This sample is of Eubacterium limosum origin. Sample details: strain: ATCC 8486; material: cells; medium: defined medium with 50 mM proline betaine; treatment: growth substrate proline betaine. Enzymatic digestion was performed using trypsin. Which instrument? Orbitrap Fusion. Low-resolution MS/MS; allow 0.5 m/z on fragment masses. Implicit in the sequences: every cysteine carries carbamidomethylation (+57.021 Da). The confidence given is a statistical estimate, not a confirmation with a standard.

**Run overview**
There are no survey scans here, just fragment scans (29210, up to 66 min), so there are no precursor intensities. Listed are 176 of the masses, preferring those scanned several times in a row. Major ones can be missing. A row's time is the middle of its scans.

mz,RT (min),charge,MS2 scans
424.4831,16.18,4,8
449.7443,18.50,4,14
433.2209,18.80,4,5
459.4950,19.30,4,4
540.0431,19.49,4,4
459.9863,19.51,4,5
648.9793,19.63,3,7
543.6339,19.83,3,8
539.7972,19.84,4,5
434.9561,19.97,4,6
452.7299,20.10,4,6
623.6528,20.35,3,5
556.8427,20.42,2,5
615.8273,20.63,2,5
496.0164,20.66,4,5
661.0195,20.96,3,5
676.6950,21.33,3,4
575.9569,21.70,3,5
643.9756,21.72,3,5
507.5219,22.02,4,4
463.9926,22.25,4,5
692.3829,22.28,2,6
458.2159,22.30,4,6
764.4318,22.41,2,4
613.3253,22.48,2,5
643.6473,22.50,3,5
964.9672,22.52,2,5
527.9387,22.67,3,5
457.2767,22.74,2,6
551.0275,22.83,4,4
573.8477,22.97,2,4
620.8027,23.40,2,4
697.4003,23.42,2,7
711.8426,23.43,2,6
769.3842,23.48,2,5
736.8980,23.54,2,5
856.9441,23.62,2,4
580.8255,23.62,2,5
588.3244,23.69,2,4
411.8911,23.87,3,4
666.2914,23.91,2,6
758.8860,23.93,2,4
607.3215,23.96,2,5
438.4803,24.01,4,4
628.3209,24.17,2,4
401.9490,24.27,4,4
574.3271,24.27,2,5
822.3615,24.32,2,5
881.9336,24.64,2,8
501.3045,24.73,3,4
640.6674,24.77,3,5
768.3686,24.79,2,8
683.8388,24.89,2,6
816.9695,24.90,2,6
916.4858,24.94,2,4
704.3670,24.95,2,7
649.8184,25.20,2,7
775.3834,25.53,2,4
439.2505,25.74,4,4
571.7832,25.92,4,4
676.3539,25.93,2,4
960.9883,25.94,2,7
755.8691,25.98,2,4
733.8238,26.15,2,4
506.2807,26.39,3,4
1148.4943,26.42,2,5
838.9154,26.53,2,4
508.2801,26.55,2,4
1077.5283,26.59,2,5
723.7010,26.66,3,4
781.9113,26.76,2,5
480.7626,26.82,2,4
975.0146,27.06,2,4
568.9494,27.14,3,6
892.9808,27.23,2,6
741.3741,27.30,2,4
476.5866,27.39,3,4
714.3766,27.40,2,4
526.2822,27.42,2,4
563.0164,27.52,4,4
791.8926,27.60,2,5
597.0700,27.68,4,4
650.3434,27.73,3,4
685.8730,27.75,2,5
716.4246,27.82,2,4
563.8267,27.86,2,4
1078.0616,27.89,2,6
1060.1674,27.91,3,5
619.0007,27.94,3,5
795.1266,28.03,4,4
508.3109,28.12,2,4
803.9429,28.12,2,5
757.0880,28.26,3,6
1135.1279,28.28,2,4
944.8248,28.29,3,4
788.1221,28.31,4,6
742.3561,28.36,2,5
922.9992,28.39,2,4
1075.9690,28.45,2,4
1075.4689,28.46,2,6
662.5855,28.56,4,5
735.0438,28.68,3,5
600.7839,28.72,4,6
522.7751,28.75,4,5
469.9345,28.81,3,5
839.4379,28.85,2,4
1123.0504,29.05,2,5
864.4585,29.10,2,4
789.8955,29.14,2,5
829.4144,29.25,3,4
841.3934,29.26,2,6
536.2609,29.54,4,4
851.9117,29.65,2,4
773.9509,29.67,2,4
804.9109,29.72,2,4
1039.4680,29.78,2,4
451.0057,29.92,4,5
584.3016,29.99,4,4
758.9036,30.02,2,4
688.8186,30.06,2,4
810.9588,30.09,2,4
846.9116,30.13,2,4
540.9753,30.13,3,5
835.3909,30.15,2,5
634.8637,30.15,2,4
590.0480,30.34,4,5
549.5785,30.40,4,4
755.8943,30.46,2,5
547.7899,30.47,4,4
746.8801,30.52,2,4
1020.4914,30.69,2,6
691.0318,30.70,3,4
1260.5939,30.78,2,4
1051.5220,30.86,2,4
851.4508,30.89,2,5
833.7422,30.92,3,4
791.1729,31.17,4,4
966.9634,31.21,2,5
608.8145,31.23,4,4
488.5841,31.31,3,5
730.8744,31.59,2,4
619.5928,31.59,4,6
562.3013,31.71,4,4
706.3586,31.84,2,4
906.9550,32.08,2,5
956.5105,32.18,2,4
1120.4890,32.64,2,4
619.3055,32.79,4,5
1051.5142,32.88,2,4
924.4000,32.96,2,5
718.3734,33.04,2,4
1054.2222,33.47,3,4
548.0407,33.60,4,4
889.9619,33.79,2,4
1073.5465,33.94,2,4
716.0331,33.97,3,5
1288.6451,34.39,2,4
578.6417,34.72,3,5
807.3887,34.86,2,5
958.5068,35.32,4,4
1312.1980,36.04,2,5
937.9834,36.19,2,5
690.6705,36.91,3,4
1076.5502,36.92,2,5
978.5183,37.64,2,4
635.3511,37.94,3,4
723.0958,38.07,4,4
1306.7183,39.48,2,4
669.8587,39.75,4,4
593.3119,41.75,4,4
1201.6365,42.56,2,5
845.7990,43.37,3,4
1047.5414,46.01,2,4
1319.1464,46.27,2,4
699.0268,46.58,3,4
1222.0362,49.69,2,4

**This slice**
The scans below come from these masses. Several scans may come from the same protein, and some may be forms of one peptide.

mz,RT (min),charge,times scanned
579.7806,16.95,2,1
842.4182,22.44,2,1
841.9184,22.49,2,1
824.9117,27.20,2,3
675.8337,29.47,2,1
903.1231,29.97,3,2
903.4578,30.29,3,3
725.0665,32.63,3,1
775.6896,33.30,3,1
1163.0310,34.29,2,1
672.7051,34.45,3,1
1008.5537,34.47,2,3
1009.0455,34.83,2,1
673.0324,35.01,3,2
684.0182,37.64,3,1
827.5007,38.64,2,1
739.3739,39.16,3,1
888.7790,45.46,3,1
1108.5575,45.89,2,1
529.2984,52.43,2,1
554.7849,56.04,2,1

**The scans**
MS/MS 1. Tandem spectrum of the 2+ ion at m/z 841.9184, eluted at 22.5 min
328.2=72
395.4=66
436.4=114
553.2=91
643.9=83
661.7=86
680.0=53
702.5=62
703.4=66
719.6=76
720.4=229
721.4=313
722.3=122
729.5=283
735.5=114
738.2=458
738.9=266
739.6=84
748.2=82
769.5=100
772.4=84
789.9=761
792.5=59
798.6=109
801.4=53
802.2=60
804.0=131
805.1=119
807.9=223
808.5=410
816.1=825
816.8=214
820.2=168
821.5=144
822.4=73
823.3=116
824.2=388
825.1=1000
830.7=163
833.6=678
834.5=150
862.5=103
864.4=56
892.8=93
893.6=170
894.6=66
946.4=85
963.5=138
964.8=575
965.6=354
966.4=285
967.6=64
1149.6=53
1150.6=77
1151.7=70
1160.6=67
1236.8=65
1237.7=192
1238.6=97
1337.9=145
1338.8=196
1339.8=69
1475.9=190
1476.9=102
Putative IDs:
* AHHTSWAATPVFTEK	firm, 99%
Interpreted peaks: {"y7": 821.5, "y8": 892.8, "y10": 1149.6, "y11": 1236.8, "y12": 1337.9, "y13++": 738.2, "b8": 862.5, "b3-H2O": 328.2, "b6 or y6": 720.4, "b9 or y9": 963.5, "y7 isotope": 822.4}

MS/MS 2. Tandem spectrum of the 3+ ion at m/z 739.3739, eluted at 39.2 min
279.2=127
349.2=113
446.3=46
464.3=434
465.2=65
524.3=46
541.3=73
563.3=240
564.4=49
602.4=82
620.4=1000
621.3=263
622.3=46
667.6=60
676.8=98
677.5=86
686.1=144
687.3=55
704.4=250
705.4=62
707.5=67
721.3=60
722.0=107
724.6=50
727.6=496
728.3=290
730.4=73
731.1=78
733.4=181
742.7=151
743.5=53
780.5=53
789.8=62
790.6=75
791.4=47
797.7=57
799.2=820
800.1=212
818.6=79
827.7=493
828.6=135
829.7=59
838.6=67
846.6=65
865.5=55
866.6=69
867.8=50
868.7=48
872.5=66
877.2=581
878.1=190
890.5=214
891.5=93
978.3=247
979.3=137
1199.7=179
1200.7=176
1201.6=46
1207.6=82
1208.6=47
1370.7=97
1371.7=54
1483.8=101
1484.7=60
Putative IDs:
* QLADIYSVTTDYLLGVDSSR	firm, 99%
Interpreted peaks: {"y3": 349.2, "y4": 464.3, "y5": 563.3, "y6": 620.4, "y7": 733.4, "y8": 846.6, "y15++": 838.6, "b5": 541.3, "b6": 704.4, "b8": 890.5, "b11": 1207.6, "b12": 1370.7, "b12++": 686.1, "b13": 1483.8, "b13++": 742.7, "b14++": 799.2, "b15++": 827.7, "b16++": 877.2, "b18++": 978.3, "y6-H2O": 602.4, "b5-NH3": 524.3, "b8-H2O": 872.5, "b15-H2O++": 818.6, "y4 isotope": 465.2, "y5 isotope": 564.4, "y6 isotope": 621.3, "b6 isotope": 705.4, "b8 isotope": 891.5, "b11 isotope": 1208.6, "b12 isotope": 1371.7, "b13 isotope": 1484.7}

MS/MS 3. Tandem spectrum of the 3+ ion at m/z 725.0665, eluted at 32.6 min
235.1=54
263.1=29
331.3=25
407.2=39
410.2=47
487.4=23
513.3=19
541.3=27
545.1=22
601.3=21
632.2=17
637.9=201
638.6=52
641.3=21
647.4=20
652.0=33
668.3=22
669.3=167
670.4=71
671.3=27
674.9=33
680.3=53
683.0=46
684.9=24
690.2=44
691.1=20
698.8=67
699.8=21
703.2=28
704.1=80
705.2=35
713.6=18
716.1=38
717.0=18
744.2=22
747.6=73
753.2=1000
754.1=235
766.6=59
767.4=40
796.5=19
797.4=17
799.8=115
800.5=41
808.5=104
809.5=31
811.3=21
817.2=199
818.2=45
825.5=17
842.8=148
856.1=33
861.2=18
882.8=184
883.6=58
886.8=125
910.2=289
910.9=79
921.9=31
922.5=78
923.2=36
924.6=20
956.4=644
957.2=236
Putative IDs:
* YVFMQPN(deam)GVLVQPLVPSKR	fair, 70%
Interpreted peaks: {"y4": 487.4, "y7": 796.5, "y8": 924.6, "y14++": 753.2, "y15++": 817.2, "y16++": 882.8, "y17++": 956.4, "b2": 263.1, "b3": 410.2, "b4": 541.3, "b5": 669.3, "y17+++ or y12-H2O++": 637.9, "b5 isotope": 670.4}

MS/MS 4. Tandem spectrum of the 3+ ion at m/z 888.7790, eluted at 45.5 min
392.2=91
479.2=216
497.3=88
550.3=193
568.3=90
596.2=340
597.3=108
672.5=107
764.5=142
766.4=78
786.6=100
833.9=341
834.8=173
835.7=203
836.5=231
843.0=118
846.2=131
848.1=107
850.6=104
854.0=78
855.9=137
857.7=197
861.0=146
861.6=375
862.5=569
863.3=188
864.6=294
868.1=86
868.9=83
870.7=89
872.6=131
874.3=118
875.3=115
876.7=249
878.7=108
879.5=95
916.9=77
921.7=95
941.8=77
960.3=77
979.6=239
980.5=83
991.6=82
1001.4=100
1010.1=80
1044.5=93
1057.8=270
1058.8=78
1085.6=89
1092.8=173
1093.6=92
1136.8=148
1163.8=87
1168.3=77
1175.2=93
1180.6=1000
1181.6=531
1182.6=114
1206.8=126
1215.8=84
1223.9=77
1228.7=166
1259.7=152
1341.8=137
Putative IDs:
* TNITEIDELAGAIETLSQDVASSASK via the M+1 peak	good, 90%
Interpreted peaks: {"y4": 392.2, "y5": 479.2, "y6": 550.3, "y8": 764.5, "y10": 979.6, "y23++": 1168.3, "b6": 672.5, "b12": 1228.7, "b13": 1341.8, "b15++": 786.6, "b16++": 843.0, "b20++": 1057.8, "b22++": 1136.8, "b16-H2O++": 833.9, "b18-H2O++": 941.8, "b24-H2O++": 1206.8, "b24++ or y24-H2O++": 1215.8, "y10 isotope": 980.5}

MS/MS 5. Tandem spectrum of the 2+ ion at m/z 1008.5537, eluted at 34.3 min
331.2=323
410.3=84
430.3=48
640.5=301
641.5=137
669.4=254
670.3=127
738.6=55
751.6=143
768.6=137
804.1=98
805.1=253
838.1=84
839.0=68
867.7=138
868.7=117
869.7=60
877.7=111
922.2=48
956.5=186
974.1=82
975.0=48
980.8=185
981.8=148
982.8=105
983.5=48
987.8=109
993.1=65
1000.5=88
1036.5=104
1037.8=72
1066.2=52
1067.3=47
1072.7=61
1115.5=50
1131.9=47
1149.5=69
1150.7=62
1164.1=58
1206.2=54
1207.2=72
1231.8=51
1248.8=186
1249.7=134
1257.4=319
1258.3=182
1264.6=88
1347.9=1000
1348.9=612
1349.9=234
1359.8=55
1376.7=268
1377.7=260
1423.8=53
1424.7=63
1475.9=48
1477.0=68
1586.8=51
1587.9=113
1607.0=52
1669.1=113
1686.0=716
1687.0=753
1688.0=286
Putative IDs:
* YVFMQPNGVLVQPLVPSK	firm, 99%
Interpreted peaks: {"y3": 331.2, "y4": 430.3, "y6": 640.5, "y7": 768.6, "y8": 867.7, "y9": 980.8, "y13": 1347.9, "y14": 1475.9, "y15": 1607.0, "y15++": 804.1, "y16++": 877.7, "b3": 410.3, "b5": 669.4, "b9": 1036.5, "b10": 1149.5, "b11": 1248.8, "b12": 1376.7, "b14": 1586.8, "b15": 1686.0, "y7-NH3": 751.6, "b11-NH3": 1231.8, "b12-NH3": 1359.8, "b15-NH3": 1669.1, "p-NH3++": 1000.5, "y6 isotope": 641.5, "b5 isotope": 670.3, "b10 isotope": 1150.7, "b11 isotope": 1249.7, "y13 isotope": 1348.9, "b12 isotope": 1377.7, "b15 isotope": 1687.0}

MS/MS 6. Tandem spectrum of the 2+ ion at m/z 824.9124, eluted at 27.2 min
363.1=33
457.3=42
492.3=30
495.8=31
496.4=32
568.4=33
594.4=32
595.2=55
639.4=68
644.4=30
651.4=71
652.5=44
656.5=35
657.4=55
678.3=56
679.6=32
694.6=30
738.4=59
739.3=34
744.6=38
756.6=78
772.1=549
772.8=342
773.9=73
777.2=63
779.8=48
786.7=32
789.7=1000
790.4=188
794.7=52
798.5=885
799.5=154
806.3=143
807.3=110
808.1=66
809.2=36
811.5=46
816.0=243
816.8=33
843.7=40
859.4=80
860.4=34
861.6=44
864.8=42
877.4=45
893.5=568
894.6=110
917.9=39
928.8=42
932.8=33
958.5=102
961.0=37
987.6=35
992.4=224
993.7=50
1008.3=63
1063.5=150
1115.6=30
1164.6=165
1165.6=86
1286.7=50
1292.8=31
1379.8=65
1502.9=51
Putative IDs:
* LGVSQTAVSQWETDK	firm, 99%
Interpreted peaks: {"y3": 363.1, "y4": 492.3, "y5": 678.3, "y6": 806.3, "y7": 893.5, "y8": 992.4, "y9": 1063.5, "y10": 1164.6, "y11": 1292.8, "y12": 1379.8, "b7": 657.4, "b8": 756.6, "b9": 843.7, "b12": 1286.7, "b14": 1502.9, "b6-H2O": 568.4, "b7-H2O": 639.4, "b8-H2O": 738.4, "a5": 457.3, "p-H2O++": 816.0, "b8-H2O isotope": 739.3, "y7 isotope": 894.6, "y10 isotope": 1165.6}

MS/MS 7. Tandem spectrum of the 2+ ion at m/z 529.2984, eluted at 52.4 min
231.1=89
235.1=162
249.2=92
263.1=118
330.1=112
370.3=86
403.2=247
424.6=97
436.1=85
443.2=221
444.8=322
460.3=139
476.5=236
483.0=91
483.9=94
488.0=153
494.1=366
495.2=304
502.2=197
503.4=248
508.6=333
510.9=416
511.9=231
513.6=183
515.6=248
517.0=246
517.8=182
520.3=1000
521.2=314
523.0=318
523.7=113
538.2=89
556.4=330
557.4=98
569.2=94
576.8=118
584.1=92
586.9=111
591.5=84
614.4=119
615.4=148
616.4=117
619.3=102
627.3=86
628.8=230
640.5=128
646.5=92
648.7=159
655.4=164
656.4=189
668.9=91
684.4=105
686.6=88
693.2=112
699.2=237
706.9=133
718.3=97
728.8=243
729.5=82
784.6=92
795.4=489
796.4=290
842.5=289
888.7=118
Putative IDs:
* DDVLIVEVR	firm, 99%
Interpreted peaks: {"y3": 403.2, "y4": 502.2, "y5": 615.4, "b2": 231.1, "b3": 330.1, "b4": 443.2, "b5": 556.4, "b6": 655.4, "b5-H2O": 538.2, "p-H2O++": 520.3, "b5 isotope": 557.4}

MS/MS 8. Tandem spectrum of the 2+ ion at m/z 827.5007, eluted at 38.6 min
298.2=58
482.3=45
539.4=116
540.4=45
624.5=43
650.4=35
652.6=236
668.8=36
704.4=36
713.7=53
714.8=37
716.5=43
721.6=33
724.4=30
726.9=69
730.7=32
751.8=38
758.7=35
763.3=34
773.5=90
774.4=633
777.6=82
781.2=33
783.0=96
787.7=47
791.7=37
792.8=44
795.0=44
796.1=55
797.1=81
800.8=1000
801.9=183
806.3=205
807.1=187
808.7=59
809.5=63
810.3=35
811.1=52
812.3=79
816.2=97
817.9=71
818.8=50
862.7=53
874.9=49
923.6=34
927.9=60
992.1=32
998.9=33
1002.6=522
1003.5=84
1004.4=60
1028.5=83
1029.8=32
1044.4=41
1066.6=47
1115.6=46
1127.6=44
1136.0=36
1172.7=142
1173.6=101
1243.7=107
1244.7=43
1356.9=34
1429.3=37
Putative IDs:
* IIAIAGIPIAAFEINK	firm, 99%
Interpreted peaks: {"y5": 650.4, "y9": 1002.6, "y10": 1115.6, "y11": 1172.7, "y12": 1243.7, "y13": 1356.9, "b3": 298.2, "b5": 482.3, "b6": 539.4, "b7": 652.6, "b9": 862.7, "y6-NH3": 704.4, "y7-H2O": 774.4, "a7": 624.5, "b6 isotope": 540.4, "y9 isotope": 1003.5, "y11 isotope": 1173.6, "y12 isotope": 1244.7}

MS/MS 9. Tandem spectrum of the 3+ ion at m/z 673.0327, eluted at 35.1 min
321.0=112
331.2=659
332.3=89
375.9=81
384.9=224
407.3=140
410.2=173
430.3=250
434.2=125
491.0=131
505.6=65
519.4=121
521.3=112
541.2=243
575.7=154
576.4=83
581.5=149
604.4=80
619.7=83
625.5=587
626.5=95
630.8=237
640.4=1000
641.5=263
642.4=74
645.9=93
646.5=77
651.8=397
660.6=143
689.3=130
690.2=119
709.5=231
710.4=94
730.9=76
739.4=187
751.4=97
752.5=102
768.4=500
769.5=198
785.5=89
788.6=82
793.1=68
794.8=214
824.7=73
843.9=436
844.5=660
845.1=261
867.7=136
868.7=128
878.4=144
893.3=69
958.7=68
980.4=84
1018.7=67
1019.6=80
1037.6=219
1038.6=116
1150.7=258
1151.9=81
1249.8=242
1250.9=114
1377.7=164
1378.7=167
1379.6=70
Relative to scan 5, the neutral mass is about 0.98 Da heavier. Recurring here: scan 5's b3, y3, y4, y6, y7 and y8.
Putative IDs:
* YVFMQPN(deam)GVLVQPLVPSK	firm, 98%
Interpreted peaks: {"y3": 331.2, "y4": 430.3, "y6": 640.4, "y7": 768.4, "y7++": 384.9, "y8": 867.7, "y9++": 491.0, "y14++": 739.4, "y16++": 878.4, "b3": 410.2, "b4": 541.2, "b9": 1037.6, "b9++": 519.4, "b10": 1150.7, "b10++": 575.7, "b11": 1249.8, "b11++": 625.5, "b12": 1377.7, "b12++": 689.3, "b14++": 794.8, "b15++": 843.9, "y7-NH3": 751.4, "b9-H2O": 1019.6, "b14-H2O++": 785.5, "y6 isotope": 641.5, "y7 isotope": 769.5, "b9 isotope": 1038.6, "b10 isotope": 1151.9, "b11 isotope": 1250.9, "b12 isotope": 1378.7}

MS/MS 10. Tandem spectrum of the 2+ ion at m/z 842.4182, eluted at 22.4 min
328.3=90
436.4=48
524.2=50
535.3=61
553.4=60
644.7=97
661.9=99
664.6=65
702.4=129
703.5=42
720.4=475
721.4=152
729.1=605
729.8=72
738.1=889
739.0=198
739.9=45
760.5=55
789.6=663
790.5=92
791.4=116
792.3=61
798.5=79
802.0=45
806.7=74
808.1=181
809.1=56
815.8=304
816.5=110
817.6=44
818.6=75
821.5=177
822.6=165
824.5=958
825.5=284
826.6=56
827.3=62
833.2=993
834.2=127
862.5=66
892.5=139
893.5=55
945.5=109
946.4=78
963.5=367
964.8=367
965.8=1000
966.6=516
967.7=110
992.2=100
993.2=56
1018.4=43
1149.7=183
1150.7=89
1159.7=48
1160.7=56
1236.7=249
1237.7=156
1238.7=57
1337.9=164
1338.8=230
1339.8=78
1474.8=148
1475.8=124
Putative IDs:
* AHHTSWAATPVFTEK via the M+1 peak	firm, 99%
Interpreted peaks: {"y7": 821.5, "y8": 892.5, "y10": 1149.7, "y11": 1236.7, "y12": 1337.9, "y13": 1474.8, "y13++": 738.1, "y14++": 806.7, "b7": 791.4, "b8": 862.5, "b11": 1159.7, "y13-H2O++": 729.1, "b3-H2O": 328.3, "b9-H2O": 945.5, "y6-H2O or b6-H2O": 702.4, "y6 or b6": 720.4, "y9 or b9": 963.5, "p-H2O++": 833.2, "b7 isotope": 792.3, "y8 isotope": 893.5, "b9-H2O isotope": 946.4, "y10 isotope": 1150.7, "y11 isotope": 1237.7, "y13 isotope": 1475.8}

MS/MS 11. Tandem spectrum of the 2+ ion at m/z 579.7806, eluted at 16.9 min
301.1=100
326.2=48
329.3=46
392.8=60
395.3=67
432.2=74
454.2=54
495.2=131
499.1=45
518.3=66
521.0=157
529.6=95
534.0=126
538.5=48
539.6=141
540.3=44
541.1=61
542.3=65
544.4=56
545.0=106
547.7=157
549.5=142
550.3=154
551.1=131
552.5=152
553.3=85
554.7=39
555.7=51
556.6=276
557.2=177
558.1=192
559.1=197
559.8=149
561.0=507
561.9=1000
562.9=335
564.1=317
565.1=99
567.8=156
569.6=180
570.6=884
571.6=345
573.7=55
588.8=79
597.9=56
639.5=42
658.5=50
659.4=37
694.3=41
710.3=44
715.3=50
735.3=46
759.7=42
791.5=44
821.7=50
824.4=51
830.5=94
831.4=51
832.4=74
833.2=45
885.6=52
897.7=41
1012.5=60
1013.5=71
Putative IDs:
* RGDFYANTSK	firm, 99%
Interpreted peaks: {"y7": 830.5, "b3": 329.3, "b6": 710.3, "b7": 824.4, "b9": 1012.5, "y4-NH3": 432.2, "a3": 301.1, "p-H2O++": 570.6, "y7 isotope": 831.4}

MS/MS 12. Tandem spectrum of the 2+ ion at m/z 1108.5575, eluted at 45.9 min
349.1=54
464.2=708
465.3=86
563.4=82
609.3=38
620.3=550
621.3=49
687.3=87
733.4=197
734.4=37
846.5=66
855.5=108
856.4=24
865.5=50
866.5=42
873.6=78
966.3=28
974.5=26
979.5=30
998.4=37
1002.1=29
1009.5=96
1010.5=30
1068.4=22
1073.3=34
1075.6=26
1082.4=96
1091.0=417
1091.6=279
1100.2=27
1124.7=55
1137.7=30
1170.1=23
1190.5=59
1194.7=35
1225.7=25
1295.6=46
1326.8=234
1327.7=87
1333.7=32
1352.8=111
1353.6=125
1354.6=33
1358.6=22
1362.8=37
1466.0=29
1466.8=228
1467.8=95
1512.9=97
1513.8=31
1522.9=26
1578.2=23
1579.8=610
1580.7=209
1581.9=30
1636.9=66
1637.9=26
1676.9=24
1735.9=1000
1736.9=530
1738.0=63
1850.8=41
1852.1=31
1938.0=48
Same neutral mass as scan 2, in a different charge state, but 7 min later. Shared peaks include scan 2's y3, y4, y5, y6, y7 and y8.
Putative IDs:
* QLADIYSVTTDYLLGVDSSR	firm, 99%
Interpreted peaks: {"y3": 349.1, "y4": 464.2, "y5": 563.4, "y6": 620.3, "y7": 733.4, "y8": 846.5, "y9": 1009.5, "y10": 1124.7, "y11": 1225.7, "y12": 1326.8, "y14": 1512.9, "b6-NH3": 687.3, "b8-NH3": 873.6, "b9-NH3": 974.5, "b10-NH3": 1075.6, "b11-NH3": 1190.5, "b12-H2O": 1352.8, "b12-NH3": 1353.6, "b13-NH3": 1466.8, "b14-NH3": 1579.8, "b15-NH3": 1636.9, "b16-NH3": 1735.9, "b18-NH3": 1938.0, "y4 isotope": 465.3, "y6 isotope": 621.3, "y7 isotope": 734.4, "y9 isotope": 1010.5, "y12 isotope": 1327.7, "b12-NH3 isotope": 1354.6, "b13-NH3 isotope": 1467.8, "y14 isotope": 1513.8, "b14-NH3 isotope": 1580.7, "b15-NH3 isotope": 1637.9, "b16-NH3 isotope": 1736.9}

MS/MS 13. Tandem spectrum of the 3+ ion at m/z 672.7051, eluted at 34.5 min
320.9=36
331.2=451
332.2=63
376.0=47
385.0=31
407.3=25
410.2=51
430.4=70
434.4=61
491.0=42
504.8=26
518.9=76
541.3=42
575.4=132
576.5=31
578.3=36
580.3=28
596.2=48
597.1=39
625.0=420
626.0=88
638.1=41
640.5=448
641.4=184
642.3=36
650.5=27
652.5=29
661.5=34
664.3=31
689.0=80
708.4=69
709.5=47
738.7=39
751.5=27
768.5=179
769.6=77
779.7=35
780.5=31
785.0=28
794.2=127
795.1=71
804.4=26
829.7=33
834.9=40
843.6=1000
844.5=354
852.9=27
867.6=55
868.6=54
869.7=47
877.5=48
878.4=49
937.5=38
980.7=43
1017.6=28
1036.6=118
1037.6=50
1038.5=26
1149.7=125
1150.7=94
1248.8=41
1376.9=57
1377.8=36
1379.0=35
Same neutral mass as scan 5, at another charge and at about the same time. The peaks in common include that scan's b12, y3, y4, y6, y7, y8, y9 and y16++.
Putative IDs:
* YVFMQPNGVLVQPLVPSK	firm, 99%
Interpreted peaks: {"y3": 331.2, "y4": 430.4, "y6": 640.5, "y7": 768.5, "y8": 867.6, "y9": 980.7, "y9++": 491.0, "y14++": 738.7, "y16++": 877.5, "b3": 410.2, "b4": 541.3, "b8": 937.5, "b9": 1036.6, "b9++": 518.9, "b10": 1149.7, "b10++": 575.4, "b11": 1248.8, "b11++": 625.0, "b12": 1376.9, "b12++": 689.0, "b14++": 794.2, "b15++": 843.6, "y7-NH3": 751.5, "b14-H2O++": 785.0, "y7 isotope": 769.6, "b9 isotope": 1037.6, "b10 isotope": 1150.7, "b12 isotope": 1377.8}

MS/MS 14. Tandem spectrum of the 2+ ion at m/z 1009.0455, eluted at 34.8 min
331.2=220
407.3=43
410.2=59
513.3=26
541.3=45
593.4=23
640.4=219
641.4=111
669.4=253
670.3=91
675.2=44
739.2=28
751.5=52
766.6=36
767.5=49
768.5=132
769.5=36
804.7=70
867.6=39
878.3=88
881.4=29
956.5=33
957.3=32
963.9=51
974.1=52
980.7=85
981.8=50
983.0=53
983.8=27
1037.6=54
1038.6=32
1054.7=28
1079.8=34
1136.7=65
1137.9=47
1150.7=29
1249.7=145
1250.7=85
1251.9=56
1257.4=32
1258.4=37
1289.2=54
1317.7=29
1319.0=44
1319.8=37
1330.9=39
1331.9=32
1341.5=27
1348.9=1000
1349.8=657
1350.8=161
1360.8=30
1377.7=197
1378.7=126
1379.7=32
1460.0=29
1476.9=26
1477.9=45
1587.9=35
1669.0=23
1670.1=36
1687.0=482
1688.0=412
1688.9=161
Same neutral mass as scan 9, at another charge and at about the same time. Shared peaks include that scan's b11, b12, y3, y6, y7, y8, y14++ and y16++.
Putative IDs:
* YVFMQPN(deam)GVLVQPLVPSK	good, 95%
Interpreted peaks: {"y3": 331.2, "y6": 640.4, "y7": 768.5, "y8": 867.6, "y9": 980.7, "y10": 1079.8, "y11": 1136.7, "y13": 1348.9, "y13++": 675.2, "y14": 1476.9, "y14++": 739.2, "y15++": 804.7, "y16++": 878.3, "b3": 410.2, "b4": 541.3, "b5": 669.4, "b7": 881.4, "b9": 1037.6, "b10": 1150.7, "b11": 1249.7, "b12": 1377.7, "b14": 1587.9, "b15": 1687.0, "y7-NH3": 751.5, "y13-H2O": 1330.9, "b12-NH3": 1360.8, "b15-H2O": 1669.0, "b15-NH3": 1670.1, "a4": 513.3, "y6 isotope": 641.4, "b5 isotope": 670.3, "y7 isotope": 769.5, "y9 isotope": 981.8, "b9 isotope": 1038.6, "y11 isotope": 1137.9, "b11 isotope": 1250.7, "y13-H2O isotope": 1331.9, "y13 isotope": 1349.8, "b12 isotope": 1378.7, "b15 isotope": 1688.0}

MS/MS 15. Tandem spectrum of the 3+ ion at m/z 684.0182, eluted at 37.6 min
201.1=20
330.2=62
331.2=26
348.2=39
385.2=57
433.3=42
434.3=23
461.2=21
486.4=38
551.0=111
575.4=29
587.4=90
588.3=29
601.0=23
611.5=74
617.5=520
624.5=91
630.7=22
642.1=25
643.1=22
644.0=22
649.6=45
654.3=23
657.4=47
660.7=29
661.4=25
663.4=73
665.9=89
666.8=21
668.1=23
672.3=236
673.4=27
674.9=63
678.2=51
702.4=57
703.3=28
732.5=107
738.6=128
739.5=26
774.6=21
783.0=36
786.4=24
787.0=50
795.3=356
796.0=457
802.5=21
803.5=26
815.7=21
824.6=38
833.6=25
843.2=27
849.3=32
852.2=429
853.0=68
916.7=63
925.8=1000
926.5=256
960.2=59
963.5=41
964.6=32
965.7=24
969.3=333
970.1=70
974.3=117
Putative IDs:
* LSFLNDLFHGGFDTTPLR	firm, 99%
Interpreted peaks: {"y3": 385.2, "y4": 486.4, "y5": 587.4, "y6": 702.4, "y9": 963.5, "y10++": 551.0, "y11++": 624.5, "y13++": 738.6, "y14++": 795.3, "y15++": 852.2, "y16++": 925.8, "y16+++": 617.5, "y17++": 969.3, "b2": 201.1, "b3": 348.2, "b4": 461.2, "b5": 575.4, "b7": 803.5, "b12++": 674.9, "b13++": 732.5, "b14++": 783.0, "b15++": 833.6, "b3-H2O": 330.2, "b12-H2O++": 665.9, "y5 isotope": 588.3, "y6 isotope": 703.3, "y9 isotope": 964.6}

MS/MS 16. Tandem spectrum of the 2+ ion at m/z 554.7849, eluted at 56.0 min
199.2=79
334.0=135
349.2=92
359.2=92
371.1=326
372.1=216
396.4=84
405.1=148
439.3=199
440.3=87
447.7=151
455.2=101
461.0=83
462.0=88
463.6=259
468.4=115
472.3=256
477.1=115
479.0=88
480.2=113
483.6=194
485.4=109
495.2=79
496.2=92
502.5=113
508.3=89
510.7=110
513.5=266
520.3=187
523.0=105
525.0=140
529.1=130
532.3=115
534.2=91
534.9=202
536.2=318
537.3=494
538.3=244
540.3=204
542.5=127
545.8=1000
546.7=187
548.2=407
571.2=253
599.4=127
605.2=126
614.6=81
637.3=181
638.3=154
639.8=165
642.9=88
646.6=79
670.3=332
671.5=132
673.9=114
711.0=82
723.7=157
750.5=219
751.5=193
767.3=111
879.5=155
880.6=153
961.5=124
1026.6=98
Putative IDs:
* DNEIVVYTR	firm, 99%
Interpreted peaks: {"y3": 439.3, "y4": 538.3, "y5": 637.3, "y6": 750.5, "y7": 879.5, "b3": 359.2, "b4": 472.3, "b5": 571.2, "b6": 670.3, "y4-H2O": 520.3, "b4-NH3": 455.2, "p-H2O++": 545.8, "b6 isotope": 671.5}

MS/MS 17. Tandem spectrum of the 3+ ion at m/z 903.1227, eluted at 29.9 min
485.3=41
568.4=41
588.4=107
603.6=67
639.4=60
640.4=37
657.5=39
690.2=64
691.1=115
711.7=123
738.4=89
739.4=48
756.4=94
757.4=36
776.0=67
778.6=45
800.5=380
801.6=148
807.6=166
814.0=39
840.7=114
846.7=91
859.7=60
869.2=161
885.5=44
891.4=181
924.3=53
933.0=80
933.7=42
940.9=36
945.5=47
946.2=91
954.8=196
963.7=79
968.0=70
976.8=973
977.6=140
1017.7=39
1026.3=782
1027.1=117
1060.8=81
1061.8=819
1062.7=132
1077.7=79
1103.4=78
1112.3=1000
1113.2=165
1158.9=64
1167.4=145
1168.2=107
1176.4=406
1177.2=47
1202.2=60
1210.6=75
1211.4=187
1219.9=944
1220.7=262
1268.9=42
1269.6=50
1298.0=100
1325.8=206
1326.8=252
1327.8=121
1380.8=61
Putative IDs:
* LGVSQTAVSQWETDKNYPDINTIK	firm, 99%
Interpreted peaks: {"y5": 588.4, "y7": 800.5, "y8": 963.7, "y9": 1077.7, "y10++": 603.6, "y12++": 711.7, "y13++": 776.0, "y14++": 869.2, "y15++": 933.0, "y16++": 976.8, "y17++": 1026.3, "y18++": 1061.8, "y19++": 1112.3, "y20++": 1176.4, "y21++": 1219.9, "y22+++": 846.7, "y23++": 1298.0, "b5": 485.3, "b7": 657.5, "b8": 756.4, "b17++": 954.8, "b19++": 1060.8, "b6-H2O": 568.4, "b7-H2O": 639.4, "b8-H2O": 738.4, "b8 isotope": 757.4, "y7 isotope": 801.6}

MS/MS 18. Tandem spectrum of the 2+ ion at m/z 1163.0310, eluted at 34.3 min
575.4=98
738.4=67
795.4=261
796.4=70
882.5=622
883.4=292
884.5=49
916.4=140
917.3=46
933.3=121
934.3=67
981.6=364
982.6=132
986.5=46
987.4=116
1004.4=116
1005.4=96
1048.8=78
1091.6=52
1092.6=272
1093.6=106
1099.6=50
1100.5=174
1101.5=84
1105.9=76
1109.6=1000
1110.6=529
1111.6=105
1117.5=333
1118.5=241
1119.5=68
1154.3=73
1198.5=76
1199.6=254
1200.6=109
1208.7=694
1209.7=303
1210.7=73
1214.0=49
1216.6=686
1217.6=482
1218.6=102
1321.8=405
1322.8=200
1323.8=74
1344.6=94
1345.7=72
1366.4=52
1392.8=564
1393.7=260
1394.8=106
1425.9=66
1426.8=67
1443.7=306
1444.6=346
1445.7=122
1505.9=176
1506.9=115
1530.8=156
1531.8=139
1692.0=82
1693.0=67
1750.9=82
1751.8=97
Putative IDs:
* DNCEDGEIALVQVSGYDAEIK	firm, 99%
Interpreted peaks: {"y5": 575.4, "y6": 738.4, "y7": 795.4, "y8": 882.5, "y9": 981.6, "y10": 1109.6, "y11": 1208.7, "y12": 1321.8, "y13": 1392.8, "y14": 1505.9, "y16": 1692.0, "y19++": 1048.8, "b8": 933.3, "b9": 1004.4, "b10": 1117.5, "b11": 1216.6, "b12": 1344.6, "b13": 1443.7, "b14": 1530.8, "b16": 1750.9, "y10-H2O": 1091.6, "y10-NH3": 1092.6, "b8-NH3": 916.4, "b9-H2O": 986.5, "b9-NH3": 987.4, "b10-H2O": 1099.6, "b10-NH3": 1100.5, "b11-H2O": 1198.5, "b11-NH3": 1199.6, "p-H2O++": 1154.3, "y7 isotope": 796.4, "y8 isotope": 883.4, "b8-NH3 isotope": 917.3, "b8 isotope": 934.3, "y9 isotope": 982.6, "y10-NH3 isotope": 1093.6, "b10-NH3 isotope": 1101.5, "y10 isotope": 1110.6, "b10 isotope": 1118.5, "b11-NH3 isotope": 1200.6, "y11 isotope": 1209.7, "b11 isotope": 1217.6, "y12 isotope": 1322.8, "b12 isotope": 1345.7, "y13 isotope": 1393.7, "b13 isotope": 1444.6, "y14 isotope": 1506.9, "b14 isotope": 1531.8, "y16 isotope": 1693.0, "b16 isotope": 1751.8}

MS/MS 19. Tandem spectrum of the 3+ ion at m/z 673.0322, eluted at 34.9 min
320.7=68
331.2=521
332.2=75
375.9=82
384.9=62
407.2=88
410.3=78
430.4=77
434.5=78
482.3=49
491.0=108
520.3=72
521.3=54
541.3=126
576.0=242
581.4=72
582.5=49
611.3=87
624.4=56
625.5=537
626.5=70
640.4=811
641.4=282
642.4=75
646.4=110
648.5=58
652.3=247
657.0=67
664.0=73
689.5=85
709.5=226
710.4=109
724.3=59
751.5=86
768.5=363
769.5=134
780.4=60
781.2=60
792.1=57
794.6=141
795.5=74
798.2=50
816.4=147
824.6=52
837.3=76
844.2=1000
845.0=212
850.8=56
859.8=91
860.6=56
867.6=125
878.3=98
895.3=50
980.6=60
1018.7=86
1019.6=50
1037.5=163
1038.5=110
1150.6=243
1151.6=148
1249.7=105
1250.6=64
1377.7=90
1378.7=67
The same precursor as scan 9 and at about the same time. Shared peaks include scan 9's y3, y4, y6, y7, y7++, y8, y9++ and y16++.
Putative IDs:
* YVFMQPN(deam)GVLVQPLVPSK	firm, 98%
Interpreted peaks: {"y3": 331.2, "y4": 430.4, "y6": 640.4, "y6++": 320.7, "y7": 768.5, "y7++": 384.9, "y8": 867.6, "y8++": 434.5, "y9": 980.6, "y9++": 491.0, "y16++": 878.3, "b3": 410.3, "b4": 541.3, "b9": 1037.5, "b10": 1150.6, "b10++": 576.0, "b11": 1249.7, "b11++": 625.5, "b12": 1377.7, "b12++": 689.5, "b14++": 794.6, "b15++": 844.2, "y7-NH3": 751.5, "b5-NH3": 652.3, "y6 isotope": 641.4, "y7 isotope": 769.5, "b9 isotope": 1038.5, "b10 isotope": 1151.6, "b11 isotope": 1250.6, "b12 isotope": 1378.7}

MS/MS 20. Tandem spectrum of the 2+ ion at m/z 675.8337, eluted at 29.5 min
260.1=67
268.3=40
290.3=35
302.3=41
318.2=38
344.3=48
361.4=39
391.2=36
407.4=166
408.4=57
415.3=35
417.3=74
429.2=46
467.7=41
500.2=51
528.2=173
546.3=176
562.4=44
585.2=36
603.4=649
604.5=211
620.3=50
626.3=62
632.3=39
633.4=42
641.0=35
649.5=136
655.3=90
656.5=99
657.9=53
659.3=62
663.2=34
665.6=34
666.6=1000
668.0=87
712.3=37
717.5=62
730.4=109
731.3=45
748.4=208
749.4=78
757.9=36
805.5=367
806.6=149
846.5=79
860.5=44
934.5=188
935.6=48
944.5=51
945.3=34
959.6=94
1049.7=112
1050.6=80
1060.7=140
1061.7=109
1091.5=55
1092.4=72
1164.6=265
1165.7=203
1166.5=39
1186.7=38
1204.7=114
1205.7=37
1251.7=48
Putative IDs:
* VSDDEMAPVFLK	firm, 99%
Interpreted peaks: {"y3": 407.4, "y5": 603.4, "y7": 805.5, "y8": 934.5, "y9": 1049.7, "y10": 1164.6, "y11": 1251.7, "b3": 302.3, "b4": 417.3, "b5": 546.3, "b7": 748.4, "b9": 944.5, "b10": 1091.5, "b11": 1204.7, "y6-H2O": 656.5, "b5-H2O": 528.2, "b6-H2O": 659.3, "b7-H2O": 730.4, "b11-H2O": 1186.7, "p-H2O++": 666.6, "y3 isotope": 408.4, "y5 isotope": 604.5, "b7-H2O isotope": 731.3, "b7 isotope": 749.4, "y7 isotope": 806.6, "y8 isotope": 935.6, "y9 isotope": 1050.6, "y10 isotope": 1165.7, "b11 isotope": 1205.7}

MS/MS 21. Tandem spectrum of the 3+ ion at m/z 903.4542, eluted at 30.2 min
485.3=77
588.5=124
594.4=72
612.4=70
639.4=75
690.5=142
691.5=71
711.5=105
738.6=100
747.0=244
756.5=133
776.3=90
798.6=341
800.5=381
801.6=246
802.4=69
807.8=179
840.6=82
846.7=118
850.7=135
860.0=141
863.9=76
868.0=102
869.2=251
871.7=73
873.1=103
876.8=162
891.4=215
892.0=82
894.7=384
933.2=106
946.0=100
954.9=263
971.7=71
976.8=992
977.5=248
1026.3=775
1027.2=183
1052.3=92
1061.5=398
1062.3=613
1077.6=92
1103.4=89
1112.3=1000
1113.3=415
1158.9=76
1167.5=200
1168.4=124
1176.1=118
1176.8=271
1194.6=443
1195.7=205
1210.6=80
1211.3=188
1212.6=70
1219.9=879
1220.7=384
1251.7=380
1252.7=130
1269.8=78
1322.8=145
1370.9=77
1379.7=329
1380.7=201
Putative IDs:
* LGVSQTAVSQWETDKN(deam)YPDINTIK	tentative, 45%
* LGVSQTAVSQWETDKNYPDINTIK via the M+1 peak	speculative, 30%
* LGVSQTAVSQ(deam)WETDKNYPDINTIK	speculative, 20%
Interpreted peaks under the best match: {"y5": 588.5, "y7": 800.5, "y13++": 776.3, "y16++": 976.8, "y17++": 1026.3, "y18++": 1062.3, "y19++": 1112.3, "y20++": 1176.8, "y21++": 1219.9, "y22++": 1269.8, "b5": 485.3, "b8": 756.5, "b10": 971.7, "b17++": 954.9, "b7-H2O": 639.4, "b17-H2O++": 946.0, "y7 isotope": 801.6}

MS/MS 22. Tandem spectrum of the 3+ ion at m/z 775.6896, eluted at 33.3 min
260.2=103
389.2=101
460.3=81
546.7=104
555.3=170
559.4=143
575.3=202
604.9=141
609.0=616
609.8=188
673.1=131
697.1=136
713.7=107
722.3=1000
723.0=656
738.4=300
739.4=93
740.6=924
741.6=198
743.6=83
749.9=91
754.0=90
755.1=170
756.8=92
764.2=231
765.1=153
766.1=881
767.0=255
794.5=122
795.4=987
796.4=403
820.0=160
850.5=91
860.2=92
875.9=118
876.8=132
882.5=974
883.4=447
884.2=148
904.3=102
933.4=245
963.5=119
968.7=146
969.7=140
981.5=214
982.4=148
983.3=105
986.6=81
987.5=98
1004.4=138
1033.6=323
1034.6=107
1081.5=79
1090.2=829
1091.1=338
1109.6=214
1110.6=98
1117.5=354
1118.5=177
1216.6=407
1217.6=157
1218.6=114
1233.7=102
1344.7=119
The same neutral mass as scan 18, at another charge. The peaks in common include that scan's b11, b12, y5, y6, y7, y8, y9 and y10.
Putative IDs:
* DNCEDGEIALVQVSGYDAEIK	firm, 99%
Interpreted peaks: {"y2": 260.2, "y3": 389.2, "y4": 460.3, "y5": 575.3, "y6": 738.4, "y7": 795.4, "y8": 882.5, "y9": 981.5, "y10": 1109.6, "y10++": 555.3, "y11++": 604.9, "y13++": 697.1, "y17++": 904.3, "y18++": 968.7, "b8": 933.4, "b9": 1004.4, "b10": 1117.5, "b10++": 559.4, "b11": 1216.6, "b11++": 609.0, "b12": 1344.7, "b12++": 673.1, "b13++": 722.3, "b14++": 766.1, "b15++": 794.5, "b16++": 875.9, "b19++": 1033.6, "b20++": 1090.2, "y6 isotope": 739.4, "y7 isotope": 796.4, "y8 isotope": 883.4, "y9 isotope": 982.4, "y10 isotope": 1110.6, "b10 isotope": 1118.5, "b11 isotope": 1217.6}

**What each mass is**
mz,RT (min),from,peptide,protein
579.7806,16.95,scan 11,RGDFYANTSK,XRE family transcriptional regulator (A0AAC9W501)
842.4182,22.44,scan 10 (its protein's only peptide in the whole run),AHHTSWAATPVFTEK via the M+1 peak,asparaginase (A0AAC9QR54) (rests on one peptide)
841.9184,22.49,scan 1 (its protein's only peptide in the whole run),AHHTSWAATPVFTEK,asparaginase (A0AAC9QR54) (rests on one peptide)
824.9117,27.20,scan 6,LGVSQTAVSQWETDK,XRE family transcriptional regulator (A0AAC9W501)
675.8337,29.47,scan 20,VSDDEMAPVFLK,XRE family transcriptional regulator (A0AAC9W501)
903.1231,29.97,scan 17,LGVSQTAVSQWETDKNYPDINTIK,XRE family transcriptional regulator (A0AAC9W501)
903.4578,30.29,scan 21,LGVSQTAVSQWETDKN(deam)YPDINTIK (modification uncertain),XRE family transcriptional regulator (A0AAC9W501)
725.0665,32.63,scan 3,YVFMQPN(deam)GVLVQPLVPSKR (uncertain),"XRE family transcriptional regulator (A0AAC9W501), if the peptide is right"
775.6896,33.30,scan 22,DNCEDGEIALVQVSGYDAEIK,XRE family transcriptional regulator (A0AAC9W501)
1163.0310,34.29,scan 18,DNCEDGEIALVQVSGYDAEIK,XRE family transcriptional regulator (A0AAC9W501)
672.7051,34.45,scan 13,YVFMQPNGVLVQPLVPSK,XRE family transcriptional regulator (A0AAC9W501)
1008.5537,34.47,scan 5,YVFMQPNGVLVQPLVPSK,XRE family transcriptional regulator (A0AAC9W501)
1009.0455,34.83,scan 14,YVFMQPN(deam)GVLVQPLVPSK,XRE family transcriptional regulator (A0AAC9W501)
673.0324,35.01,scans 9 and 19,YVFMQPN(deam)GVLVQPLVPSK,XRE family transcriptional regulator (A0AAC9W501)
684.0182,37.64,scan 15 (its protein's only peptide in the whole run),LSFLNDLFHGGFDTTPLR,Patatin (A0AAC9W2U1) (rests on one peptide)
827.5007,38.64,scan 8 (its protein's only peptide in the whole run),IIAIAGIPIAAFEINK,Diguanylate phosphodiesterase (A0AAC9W592) (rests on one peptide)
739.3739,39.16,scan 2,QLADIYSVTTDYLLGVDSSR,XRE family transcriptional regulator (A0AAC9W501)
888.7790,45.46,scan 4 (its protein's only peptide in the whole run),TNITEIDELAGAIETLSQDVASSASK via the M+1 peak,Diguanylate phosphodiesterase (A0AAC9W592) (rests on one peptide)
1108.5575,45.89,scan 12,QLADIYSVTTDYLLGVDSSR,XRE family transcriptional regulator (A0AAC9W501)
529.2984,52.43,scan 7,DDVLIVEVR,XRE family transcriptional regulator (A0AAC9W501)
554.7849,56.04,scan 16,DNEIVVYTR,XRE family transcriptional regulator (A0AAC9W501)

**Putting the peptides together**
- Scans 2, 5, 6, 7, 9, 11, 12, 13, 14, 16, 17, 18, 19, 20, 21 and 22: 9 peptides of XRE family transcriptional regulator (B2M23_19735, A0AAC9W501). These scans cover residues 22-65, 69-77 and 112-181 of its 197 residues. Scan 3 may belong here too.
- Scans 4 and 8: 2 peptides of Diguanylate phosphodiesterase (B2M23_19655, A0AAC9W592). These scans cover residues 438-463 and 467-482 of its 1013 residues.